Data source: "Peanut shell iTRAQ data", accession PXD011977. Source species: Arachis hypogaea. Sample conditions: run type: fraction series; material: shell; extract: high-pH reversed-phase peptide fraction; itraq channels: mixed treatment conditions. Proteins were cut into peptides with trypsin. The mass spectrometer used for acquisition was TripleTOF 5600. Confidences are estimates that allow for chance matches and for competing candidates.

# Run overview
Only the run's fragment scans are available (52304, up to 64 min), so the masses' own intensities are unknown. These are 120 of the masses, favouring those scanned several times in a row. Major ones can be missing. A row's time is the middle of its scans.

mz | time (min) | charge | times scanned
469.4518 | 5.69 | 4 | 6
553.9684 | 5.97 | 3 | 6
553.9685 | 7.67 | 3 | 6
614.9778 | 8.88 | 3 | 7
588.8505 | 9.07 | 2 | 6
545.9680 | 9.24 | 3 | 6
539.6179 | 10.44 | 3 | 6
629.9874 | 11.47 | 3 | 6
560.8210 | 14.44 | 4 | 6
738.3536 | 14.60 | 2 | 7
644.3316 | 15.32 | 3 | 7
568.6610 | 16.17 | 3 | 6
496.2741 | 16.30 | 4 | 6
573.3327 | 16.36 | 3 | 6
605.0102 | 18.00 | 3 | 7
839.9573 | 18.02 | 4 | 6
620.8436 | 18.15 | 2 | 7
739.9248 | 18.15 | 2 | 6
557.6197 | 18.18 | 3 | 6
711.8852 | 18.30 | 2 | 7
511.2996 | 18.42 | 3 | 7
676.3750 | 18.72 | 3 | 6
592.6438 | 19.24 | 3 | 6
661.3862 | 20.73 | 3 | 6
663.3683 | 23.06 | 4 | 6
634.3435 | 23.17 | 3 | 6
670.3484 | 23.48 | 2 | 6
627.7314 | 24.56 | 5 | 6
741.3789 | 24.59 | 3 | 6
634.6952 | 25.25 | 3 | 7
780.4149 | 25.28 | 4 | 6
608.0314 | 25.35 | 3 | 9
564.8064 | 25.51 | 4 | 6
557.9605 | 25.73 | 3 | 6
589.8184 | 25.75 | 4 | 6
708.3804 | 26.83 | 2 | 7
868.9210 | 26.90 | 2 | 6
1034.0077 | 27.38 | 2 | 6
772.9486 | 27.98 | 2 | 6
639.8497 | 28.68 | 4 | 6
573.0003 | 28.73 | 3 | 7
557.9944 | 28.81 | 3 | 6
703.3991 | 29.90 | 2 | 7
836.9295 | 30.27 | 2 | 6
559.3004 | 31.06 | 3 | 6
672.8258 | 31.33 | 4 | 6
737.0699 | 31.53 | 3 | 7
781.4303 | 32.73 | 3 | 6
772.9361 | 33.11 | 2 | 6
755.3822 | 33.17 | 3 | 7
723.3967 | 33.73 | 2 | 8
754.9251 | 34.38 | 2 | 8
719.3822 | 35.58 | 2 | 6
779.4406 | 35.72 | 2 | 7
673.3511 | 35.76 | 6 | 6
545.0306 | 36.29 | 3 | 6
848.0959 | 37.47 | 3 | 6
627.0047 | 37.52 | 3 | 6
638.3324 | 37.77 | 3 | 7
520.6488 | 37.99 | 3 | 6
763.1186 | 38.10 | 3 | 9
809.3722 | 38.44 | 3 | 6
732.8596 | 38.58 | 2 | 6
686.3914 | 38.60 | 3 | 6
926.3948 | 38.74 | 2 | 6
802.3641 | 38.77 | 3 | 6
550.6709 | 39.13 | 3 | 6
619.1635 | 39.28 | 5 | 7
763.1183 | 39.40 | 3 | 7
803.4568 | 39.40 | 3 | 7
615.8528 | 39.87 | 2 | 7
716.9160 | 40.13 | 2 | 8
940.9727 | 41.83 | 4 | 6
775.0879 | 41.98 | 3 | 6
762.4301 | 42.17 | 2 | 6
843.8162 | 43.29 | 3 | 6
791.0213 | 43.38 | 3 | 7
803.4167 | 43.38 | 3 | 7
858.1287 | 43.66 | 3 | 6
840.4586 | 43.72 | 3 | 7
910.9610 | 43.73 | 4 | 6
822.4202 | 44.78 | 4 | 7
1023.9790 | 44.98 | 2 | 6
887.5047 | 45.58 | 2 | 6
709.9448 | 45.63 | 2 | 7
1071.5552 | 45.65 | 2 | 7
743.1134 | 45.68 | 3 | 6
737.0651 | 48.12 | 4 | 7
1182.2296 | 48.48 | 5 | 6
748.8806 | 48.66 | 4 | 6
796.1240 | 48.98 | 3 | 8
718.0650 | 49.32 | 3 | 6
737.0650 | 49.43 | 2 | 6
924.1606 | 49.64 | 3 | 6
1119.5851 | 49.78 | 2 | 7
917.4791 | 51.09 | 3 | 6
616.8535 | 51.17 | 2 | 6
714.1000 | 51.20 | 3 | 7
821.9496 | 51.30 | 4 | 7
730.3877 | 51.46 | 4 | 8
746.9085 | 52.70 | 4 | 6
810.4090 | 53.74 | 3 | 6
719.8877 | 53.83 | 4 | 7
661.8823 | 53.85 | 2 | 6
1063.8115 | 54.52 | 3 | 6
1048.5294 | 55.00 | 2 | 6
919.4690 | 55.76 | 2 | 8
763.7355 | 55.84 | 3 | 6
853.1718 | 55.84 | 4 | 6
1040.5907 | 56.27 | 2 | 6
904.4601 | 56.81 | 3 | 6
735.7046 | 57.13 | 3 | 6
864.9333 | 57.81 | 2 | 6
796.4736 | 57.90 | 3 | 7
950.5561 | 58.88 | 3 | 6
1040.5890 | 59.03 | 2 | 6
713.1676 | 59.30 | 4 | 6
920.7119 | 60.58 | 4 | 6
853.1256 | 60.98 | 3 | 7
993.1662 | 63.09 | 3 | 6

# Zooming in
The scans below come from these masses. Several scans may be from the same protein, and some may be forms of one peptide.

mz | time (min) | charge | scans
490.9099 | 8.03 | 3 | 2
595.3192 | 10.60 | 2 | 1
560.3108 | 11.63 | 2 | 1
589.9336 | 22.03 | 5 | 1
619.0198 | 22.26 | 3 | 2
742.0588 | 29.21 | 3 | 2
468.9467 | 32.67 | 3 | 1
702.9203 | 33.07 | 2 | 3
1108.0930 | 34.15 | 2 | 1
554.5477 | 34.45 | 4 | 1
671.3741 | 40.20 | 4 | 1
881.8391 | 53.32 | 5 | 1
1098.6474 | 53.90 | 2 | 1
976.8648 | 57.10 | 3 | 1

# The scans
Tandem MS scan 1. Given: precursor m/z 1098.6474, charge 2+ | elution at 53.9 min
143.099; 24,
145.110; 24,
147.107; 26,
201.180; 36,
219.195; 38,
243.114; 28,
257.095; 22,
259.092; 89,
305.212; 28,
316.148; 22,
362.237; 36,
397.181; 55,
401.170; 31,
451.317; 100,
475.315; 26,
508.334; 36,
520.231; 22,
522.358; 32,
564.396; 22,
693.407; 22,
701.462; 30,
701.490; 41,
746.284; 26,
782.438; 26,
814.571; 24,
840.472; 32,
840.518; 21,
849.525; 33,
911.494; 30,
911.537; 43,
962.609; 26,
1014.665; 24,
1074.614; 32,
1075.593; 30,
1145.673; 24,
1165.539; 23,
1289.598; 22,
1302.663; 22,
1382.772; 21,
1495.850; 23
Annotation:
305.21: cleaved tag
362.24: b1
451.32: y1
475.32: b2
522.36: y2
701.49: b4
814.57: b5
1014.67: b7
1145.67: b8
Putative peptide: (+304.21)-GLLLLAEMSSAGNLAK(+304.21)
ID confidence: firm
Lower-ranked matches: none close
Protein: Uridine 5'-monophosphate synthase (Ahy_B04g071909, A0A444ZLZ9)

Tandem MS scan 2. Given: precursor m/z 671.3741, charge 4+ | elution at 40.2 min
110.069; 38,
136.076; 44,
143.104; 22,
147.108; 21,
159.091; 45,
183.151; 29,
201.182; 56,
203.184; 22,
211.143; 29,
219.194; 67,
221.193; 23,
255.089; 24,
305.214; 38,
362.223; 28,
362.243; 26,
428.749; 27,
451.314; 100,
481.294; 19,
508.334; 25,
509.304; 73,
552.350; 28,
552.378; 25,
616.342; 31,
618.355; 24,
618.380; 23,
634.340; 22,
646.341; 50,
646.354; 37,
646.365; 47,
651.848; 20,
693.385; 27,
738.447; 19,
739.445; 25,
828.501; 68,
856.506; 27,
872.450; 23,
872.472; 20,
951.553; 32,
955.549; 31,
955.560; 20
Annotation:
110.07: imm H
159.09: imm W
305.21: cleaved tag
428.75: b5++
451.31: y1
509.30: b2
616.34: b8++
618.36: a3
646.37: b3
693.39: b10-H2O++
738.45: y3
828.50: a5
856.51: b5
951.55: y6
955.56: b6
Putative peptide: (+304.21)-GFHPIVFEATNTIGGVWTK(+304.21)
ID confidence: good
Lower-ranked matches: none close
Protein: Flavin-containing monooxygenase (Ahy_A06g030746, A0A445CXF2)

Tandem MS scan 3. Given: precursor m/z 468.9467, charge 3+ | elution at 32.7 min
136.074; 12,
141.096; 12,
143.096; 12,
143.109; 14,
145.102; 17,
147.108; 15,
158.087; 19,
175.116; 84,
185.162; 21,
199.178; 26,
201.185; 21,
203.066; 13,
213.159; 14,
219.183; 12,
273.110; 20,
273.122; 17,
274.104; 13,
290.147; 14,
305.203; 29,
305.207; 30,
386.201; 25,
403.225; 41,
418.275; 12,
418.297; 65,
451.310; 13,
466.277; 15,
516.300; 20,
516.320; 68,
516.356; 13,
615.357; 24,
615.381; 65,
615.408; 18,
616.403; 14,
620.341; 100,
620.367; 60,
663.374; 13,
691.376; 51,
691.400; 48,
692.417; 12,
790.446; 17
Annotation:
175.12: y1
203.07: int SD
213.16: int VL
273.12: y2-NH3
274.10: int SDA
290.15: y2
386.20: y3-NH3
403.23: y3
418.30: b1
516.32: y4
615.38: y5
620.37: b3
691.40: b4
790.45: b5
Putative peptide: (+304.21)-ISDAVVLIDR
ID confidence: firm
Lower-ranked matches: none close
Protein: Uridine 5'-monophosphate synthase (Ahy_B04g071909, A0A444ZLZ9)

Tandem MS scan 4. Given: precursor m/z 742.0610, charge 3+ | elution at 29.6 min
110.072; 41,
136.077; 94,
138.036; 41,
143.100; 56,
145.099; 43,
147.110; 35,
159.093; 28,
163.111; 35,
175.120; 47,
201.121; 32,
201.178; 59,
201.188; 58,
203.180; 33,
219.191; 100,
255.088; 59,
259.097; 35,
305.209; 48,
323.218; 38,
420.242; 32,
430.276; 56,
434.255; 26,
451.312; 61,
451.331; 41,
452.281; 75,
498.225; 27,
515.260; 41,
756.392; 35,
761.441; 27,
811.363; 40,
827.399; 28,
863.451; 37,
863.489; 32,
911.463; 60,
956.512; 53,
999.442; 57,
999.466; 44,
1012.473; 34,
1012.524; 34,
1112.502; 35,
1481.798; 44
Annotation:
110.07: imm H
420.24: b1
451.31: y1
756.39: y10++
911.46: y5
Putative peptide: (+304.21)-DHRLETRTNC(+57.02)DAK(+304.21)
ID confidence: tentative
Lower-ranked matches: none close
Protein: FAR1 domain-containing protein (Ahy_A07g032629, A0A445C7F5), if the peptide is right

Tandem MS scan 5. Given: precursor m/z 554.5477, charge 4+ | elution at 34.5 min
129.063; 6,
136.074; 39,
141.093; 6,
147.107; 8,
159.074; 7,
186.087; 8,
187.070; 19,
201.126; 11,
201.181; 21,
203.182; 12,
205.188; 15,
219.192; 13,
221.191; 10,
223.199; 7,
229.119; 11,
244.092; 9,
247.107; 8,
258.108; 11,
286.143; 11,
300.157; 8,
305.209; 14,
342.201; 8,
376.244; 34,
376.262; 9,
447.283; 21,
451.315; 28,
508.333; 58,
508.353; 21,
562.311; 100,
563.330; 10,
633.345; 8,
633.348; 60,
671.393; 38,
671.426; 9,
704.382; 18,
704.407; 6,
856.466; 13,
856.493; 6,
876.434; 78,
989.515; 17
Annotation:
129.06: int AG
136.07: imm Y
159.07: int AD-CO
186.09: int GQ
187.07: int AD
229.12: int DL
244.09: int AGD
258.11: int ADA
305.21: cleaved tag
342.20: int DLL
376.24: b1
447.28: b2
451.32: y1
508.33: y2
562.31: b3
633.35: b4
671.39: y3
704.38: b5
856.49: y5
876.43: b7
989.52: b8
Putative peptide: (+304.21)-AADAAGDLLDAAGQYGK(+304.21)
ID confidence: firm
Lower-ranked matches: none close
Protein: Nodulin-related protein 1 (Ahy_B03g062506, A0A444ZUV7)

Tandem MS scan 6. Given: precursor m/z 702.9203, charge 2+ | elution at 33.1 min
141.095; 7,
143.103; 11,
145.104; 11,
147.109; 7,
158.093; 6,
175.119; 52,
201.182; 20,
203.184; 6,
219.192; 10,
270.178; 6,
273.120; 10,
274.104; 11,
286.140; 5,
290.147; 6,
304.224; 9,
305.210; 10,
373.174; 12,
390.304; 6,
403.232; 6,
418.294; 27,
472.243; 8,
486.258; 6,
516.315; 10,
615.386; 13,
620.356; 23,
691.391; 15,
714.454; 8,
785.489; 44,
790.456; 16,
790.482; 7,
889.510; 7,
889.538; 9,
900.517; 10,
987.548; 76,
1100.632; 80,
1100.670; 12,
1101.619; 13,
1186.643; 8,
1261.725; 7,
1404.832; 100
Same neutral mass as scan 3, at another charge and at about the same time. The peaks in common include scan 3's b3, b4, b5, y1, y2, y3, y4 and y5.
Annotation:
158.09: y1-NH3
175.12: y1
273.12: y2-NH3
274.10: int SDA
286.14: int DAV
290.15: y2
373.17: int SDAV
390.30: a1
403.23: y3
418.29: b1
516.32: y4
615.39: y5
620.36: b3
691.39: b4
714.45: y6
785.49: y7
790.46: b5
889.54: b6
900.52: y8
987.55: y9
1404.83: parent
Putative peptide: (+304.21)-ISDAVVLIDR
ID confidence: firm
Lower-ranked matches: none close
Protein: Uridine 5'-monophosphate synthase (Ahy_B04g071909, A0A444ZLZ9)

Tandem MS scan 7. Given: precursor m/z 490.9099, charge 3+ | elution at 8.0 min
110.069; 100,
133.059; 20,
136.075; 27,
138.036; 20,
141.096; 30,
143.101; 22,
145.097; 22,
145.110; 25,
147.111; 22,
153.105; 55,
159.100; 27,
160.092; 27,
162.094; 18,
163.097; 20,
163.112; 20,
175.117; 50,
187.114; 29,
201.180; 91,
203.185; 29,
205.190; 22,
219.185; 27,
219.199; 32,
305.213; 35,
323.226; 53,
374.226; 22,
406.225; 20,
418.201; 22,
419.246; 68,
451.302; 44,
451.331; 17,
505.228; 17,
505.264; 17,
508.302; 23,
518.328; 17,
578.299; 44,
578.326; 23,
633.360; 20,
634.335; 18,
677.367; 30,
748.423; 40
Annotation:
175.12: y1
418.20: y4
419.25: b1
505.23: y5
518.33: b2
633.36: b3
Putative peptide: (+304.21)-NVN(+0.98)EGFSGGER
ID confidence: speculative
Lower-ranked matches: none close
Protein: ABC transporter domain-containing protein (Ahy_B03g064546, A0A444ZZT3), if the peptide is right

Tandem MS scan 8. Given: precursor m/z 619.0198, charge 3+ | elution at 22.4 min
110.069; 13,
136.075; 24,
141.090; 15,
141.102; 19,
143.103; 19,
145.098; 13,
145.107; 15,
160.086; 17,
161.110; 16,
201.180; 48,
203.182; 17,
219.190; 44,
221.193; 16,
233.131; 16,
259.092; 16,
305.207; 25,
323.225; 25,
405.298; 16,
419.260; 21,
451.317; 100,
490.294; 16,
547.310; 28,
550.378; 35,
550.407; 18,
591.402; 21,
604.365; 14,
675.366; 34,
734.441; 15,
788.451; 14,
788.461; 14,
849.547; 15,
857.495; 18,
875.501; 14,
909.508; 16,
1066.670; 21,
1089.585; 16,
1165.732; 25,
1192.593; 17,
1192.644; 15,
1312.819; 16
Annotation:
419.26: b1
451.32: y1
490.29: b2
547.31: b3
550.38: y2
675.37: b4
788.46: b5
849.55: y5
857.50: b6-H2O
875.50: b6
1192.59: b9
Putative peptide: (+304.21)-NAGQLSMADIVK(+304.21)
ID confidence: firm
Lower-ranked matches: none close
Protein: GBF-interacting protein 1 N-terminal domain-containing protein (Ahy_B04g069756, A0A444ZDI8)

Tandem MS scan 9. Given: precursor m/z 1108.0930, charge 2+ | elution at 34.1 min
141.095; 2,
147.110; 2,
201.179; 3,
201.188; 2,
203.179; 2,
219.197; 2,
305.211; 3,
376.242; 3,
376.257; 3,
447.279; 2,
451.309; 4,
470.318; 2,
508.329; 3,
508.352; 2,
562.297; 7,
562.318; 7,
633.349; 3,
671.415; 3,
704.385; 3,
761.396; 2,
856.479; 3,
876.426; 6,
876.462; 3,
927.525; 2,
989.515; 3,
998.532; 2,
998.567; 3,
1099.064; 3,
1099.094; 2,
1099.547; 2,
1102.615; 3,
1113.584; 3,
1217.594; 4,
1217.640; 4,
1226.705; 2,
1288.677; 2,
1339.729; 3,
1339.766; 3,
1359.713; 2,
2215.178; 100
The same neutral mass as scan 5, at another charge and at about the same time. Recurring here: that scan's b2, b3, b4, b5, b7, b8, y1 and y5.
Annotation:
376.26: b1
447.28: b2
451.31: y1
508.35: y2
562.32: b3
633.35: b4
671.42: y3
704.39: b5
761.40: b6
856.48: y5
876.43: b7
876.46: y15-NH3++
927.53: y6
989.52: b8
998.57: y7
1099.09: parent-H2O++
1102.62: b9
1113.58: y8
1217.64: b10
1288.68: b11
1339.77: y10
1359.71: b12
Putative peptide: (+304.21)-AADAAGDLLDAAGQYGK(+304.21)
ID confidence: firm
Lower-ranked matches: none close
Protein: Nodulin-related protein 1 (Ahy_B03g062506, A0A444ZUV7)

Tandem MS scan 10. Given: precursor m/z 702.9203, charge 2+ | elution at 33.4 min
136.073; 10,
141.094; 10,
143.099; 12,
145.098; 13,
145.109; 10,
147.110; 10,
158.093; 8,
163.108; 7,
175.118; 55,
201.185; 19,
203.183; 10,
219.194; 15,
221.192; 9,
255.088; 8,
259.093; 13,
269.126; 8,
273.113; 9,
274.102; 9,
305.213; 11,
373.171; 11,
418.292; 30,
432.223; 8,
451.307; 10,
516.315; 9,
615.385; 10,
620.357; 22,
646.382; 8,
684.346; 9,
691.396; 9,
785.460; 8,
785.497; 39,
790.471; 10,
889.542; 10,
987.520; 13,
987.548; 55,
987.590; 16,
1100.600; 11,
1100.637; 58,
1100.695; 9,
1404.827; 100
The same precursor as scan 6 and at about the same time. Recurring here: that scan's b4, b5, b6, y1, y4, y5, y7 and y9.
Annotation:
158.09: y1-NH3
175.12: y1
274.10: int SDA
305.21: cleaved tag
373.17: int SDAV
418.29: b1
516.32: y4
615.39: y5
620.36: b3
691.40: b4
785.50: y7
790.47: b5
889.54: b6
987.55: y9
Putative peptide: (+304.21)-ISDAVVLIDR
ID confidence: firm
Lower-ranked matches: none close
Protein: Uridine 5'-monophosphate synthase (Ahy_B04g071909, A0A444ZLZ9)

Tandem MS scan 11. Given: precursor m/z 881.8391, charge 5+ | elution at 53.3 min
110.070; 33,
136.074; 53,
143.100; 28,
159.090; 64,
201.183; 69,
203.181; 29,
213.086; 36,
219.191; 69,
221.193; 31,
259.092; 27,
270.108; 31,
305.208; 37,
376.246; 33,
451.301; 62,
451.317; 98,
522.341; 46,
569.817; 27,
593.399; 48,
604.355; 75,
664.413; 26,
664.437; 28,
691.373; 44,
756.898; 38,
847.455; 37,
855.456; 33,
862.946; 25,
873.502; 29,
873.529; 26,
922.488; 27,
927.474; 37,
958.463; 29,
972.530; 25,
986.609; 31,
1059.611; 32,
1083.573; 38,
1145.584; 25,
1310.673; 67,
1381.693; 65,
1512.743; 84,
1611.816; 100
Annotation:
136.07: imm Y
159.09: imm W
305.21: cleaved tag
451.32: y1
569.82: b5++
593.40: y3
664.44: y4
691.37: b8++
862.95: b11++
927.47: b12++
1310.67: b7
1381.69: b8
1512.74: b9
1611.82: b10
Putative peptide: (+304.21)-K(+304.21)GNDDGDAMVLEPLWDDGYGTQTVEDYFAAAK(+304.21) picked at isotope +1
ID confidence: good
Lower-ranked matches: none close
Protein: Serine aminopeptidase S33 domain-containing protein (Ahy_B06g081144, A0A444YK88)

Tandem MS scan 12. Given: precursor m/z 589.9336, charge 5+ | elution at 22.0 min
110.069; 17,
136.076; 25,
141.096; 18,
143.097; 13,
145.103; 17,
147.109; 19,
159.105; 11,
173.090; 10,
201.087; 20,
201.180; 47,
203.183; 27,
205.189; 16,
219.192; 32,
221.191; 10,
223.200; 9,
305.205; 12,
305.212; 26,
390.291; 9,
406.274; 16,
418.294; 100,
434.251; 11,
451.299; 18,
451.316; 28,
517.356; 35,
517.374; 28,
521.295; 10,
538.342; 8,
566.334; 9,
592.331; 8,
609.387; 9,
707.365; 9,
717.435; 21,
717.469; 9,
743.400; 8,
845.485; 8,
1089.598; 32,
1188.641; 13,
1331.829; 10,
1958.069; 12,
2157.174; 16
Annotation:
305.21: cleaved tag
418.29: b1
451.32: y1
517.37: b2
566.33: y2
717.44: b4
743.40: y15+++
1958.07: y12
2157.17: y14
Putative peptide: (+304.21)-LVAEAAQANFRGEADK(+304.21)VDK(+304.21) picked at isotope +1
ID confidence: speculative
Lower-ranked matches: (+304.21)-LVAEAAQAN(+0.98)FRGEADK(+304.21)VDK(+304.21) (speculative); (+304.21)-LVAEAAQ(+0.98)ANFRGEADK(+304.21)VDK(+304.21) (speculative)
The extra dalton could be deamidation or an isotope peak.
Protein: Nodulin-related protein 1 (Ahy_B03g062506, A0A444ZUV7), if the peptide is right

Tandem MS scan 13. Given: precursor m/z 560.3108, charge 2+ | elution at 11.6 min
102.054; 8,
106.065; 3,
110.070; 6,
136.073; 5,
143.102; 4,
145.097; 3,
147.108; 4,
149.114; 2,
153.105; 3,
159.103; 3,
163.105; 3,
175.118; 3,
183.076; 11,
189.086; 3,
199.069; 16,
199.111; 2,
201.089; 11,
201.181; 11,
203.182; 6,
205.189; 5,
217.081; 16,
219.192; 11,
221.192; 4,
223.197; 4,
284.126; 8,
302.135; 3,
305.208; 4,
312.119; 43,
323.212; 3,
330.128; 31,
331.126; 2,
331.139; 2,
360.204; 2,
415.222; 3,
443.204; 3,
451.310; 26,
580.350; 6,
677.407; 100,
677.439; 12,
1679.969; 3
Annotation:
102.05: imm E
183.08: b2-H2O
189.09: int SE-CO
199.07: int SE-H2O
201.09: b2
217.08: int SE
302.14: a3
305.21: cleaved tag
312.12: b3-H2O
330.13: b3
443.20: b4
451.31: y1
580.35: y2
677.41: y3
Putative peptide: (+42.01)-ASEIPEK(+304.21)
ID confidence: firm
Lower-ranked matches: none close
Protein: Nodulin-related protein 1 (Ahy_B03g062506, A0A444ZUV7)

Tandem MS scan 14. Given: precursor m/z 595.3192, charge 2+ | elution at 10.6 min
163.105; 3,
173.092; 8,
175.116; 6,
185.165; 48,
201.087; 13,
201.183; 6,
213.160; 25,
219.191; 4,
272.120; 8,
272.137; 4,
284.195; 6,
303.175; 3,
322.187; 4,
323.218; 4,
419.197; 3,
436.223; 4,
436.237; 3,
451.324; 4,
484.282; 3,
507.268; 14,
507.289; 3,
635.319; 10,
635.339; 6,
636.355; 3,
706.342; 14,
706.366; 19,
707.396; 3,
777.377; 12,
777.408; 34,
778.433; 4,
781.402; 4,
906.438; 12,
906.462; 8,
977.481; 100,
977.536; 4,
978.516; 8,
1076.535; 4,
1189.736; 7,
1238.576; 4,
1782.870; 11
Annotation:
173.09: int AE-CO
175.12: y1
185.17: a2
201.09: int AE
213.16: b2
284.20: b3
322.19: y2
419.20: y3-NH3
436.24: y3
484.28: b5
507.27: y4
635.32: y5
706.37: y6
777.41: y7
906.44: y8
977.48: y9
1076.54: y10
Putative peptide: LVAEAAQANFR
ID confidence: firm
Lower-ranked matches: none close
Protein: Nodulin-related protein 1 (Ahy_B03g062506, A0A444ZUV7)

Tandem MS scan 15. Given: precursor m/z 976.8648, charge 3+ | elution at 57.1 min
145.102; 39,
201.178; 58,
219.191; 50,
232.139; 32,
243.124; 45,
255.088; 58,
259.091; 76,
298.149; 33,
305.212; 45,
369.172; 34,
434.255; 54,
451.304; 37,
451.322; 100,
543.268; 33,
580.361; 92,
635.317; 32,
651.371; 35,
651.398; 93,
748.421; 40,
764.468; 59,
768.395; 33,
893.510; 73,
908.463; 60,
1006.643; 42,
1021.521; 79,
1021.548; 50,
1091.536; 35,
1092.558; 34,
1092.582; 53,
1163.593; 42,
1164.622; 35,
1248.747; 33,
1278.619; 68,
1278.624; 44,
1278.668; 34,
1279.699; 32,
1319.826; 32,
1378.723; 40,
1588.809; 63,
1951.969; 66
Annotation:
305.21: cleaved tag
434.26: b1
451.32: y1
580.36: y2
651.40: y3
748.42: b4
764.47: y4
893.51: y5
908.46: b5
1021.52: b6
1092.56: b7
1163.59: b8
1248.75: y8
1278.62: b9
1588.81: b13-H2O
Putative peptide: (+304.21)-ESNLC(+57.02)LAADVGTAAELLEIAEK(+304.21) picked at isotope +3
ID confidence: firm
Lower-ranked matches: none close
Protein: Uridine 5'-monophosphate synthase (Ahy_B04g071909, A0A444ZLZ9)

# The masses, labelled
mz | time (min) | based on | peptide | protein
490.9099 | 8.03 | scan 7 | (+304.21)-NVN(+0.98)EGFSGGER (only a guess) | ABC transporter domain-containing protein (A0A444ZZT3), if the peptide is right
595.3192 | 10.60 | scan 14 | LVAEAAQANFR | Nodulin-related protein 1 (A0A444ZUV7)
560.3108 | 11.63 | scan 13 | (+42.01)-ASEIPEK(+304.21) | Nodulin-related protein 1 (A0A444ZUV7)
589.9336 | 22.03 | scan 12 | (+304.21)-LVAEAAQANFRGEADK(+304.21)VDK(+304.21) picked at isotope +1 (only a guess) | Nodulin-related protein 1 (A0A444ZUV7), if the peptide is right
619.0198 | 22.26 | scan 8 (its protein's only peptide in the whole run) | (+304.21)-NAGQLSMADIVK(+304.21) | GBF-interacting protein 1 N-terminal domain-containing protein (A0A444ZDI8) (rests on one peptide)
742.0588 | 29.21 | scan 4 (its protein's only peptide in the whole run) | (+304.21)-DHRLETRTNC(+57.02)DAK(+304.21) (only a guess) | FAR1 domain-containing protein (A0A445C7F5), if the peptide is right (rests on one peptide)
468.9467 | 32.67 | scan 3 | (+304.21)-ISDAVVLIDR | Uridine 5'-monophosphate synthase (A0A444ZLZ9)
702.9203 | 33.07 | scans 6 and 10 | (+304.21)-ISDAVVLIDR | Uridine 5'-monophosphate synthase (A0A444ZLZ9)
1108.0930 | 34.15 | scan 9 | (+304.21)-AADAAGDLLDAAGQYGK(+304.21) | Nodulin-related protein 1 (A0A444ZUV7)
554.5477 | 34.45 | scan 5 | (+304.21)-AADAAGDLLDAAGQYGK(+304.21) | Nodulin-related protein 1 (A0A444ZUV7)
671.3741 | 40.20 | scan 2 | (+304.21)-GFHPIVFEATNTIGGVWTK(+304.21) | Flavin-containing monooxygenase (A0A445CXF2)
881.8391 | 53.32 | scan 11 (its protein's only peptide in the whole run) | (+304.21)-K(+304.21)GNDDGDAMVLEPLWDDGYGTQTVEDYFAAAK(+304.21) picked at isotope +1 | Serine aminopeptidase S33 domain-containing protein (A0A444YK88) (rests on one peptide)
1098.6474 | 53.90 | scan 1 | (+304.21)-GLLLLAEMSSAGNLAK(+304.21) | Uridine 5'-monophosphate synthase (A0A444ZLZ9)
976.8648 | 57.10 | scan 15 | (+304.21)-ESNLC(+57.02)LAADVGTAAELLEIAEK(+304.21) picked at isotope +3 | Uridine 5'-monophosphate synthase (A0A444ZLZ9)

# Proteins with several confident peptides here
- Scans 1, 3, 6, 10 and 15: 3 peptides of Uridine 5'-monophosphate synthase (Ahy_B04g071909, A0A444ZLZ9). These scans cover residues 186-195, 288-309 and 401-416 of its 521 residues.
- Scans 5, 9, 13 and 14: 3 peptides of Nodulin-related protein 1 (Ahy_B03g062506, A0A444ZUV7). These scans cover residues 2-8, 24-34 and 45-61 of its 125 residues. Scan 12 may belong here too.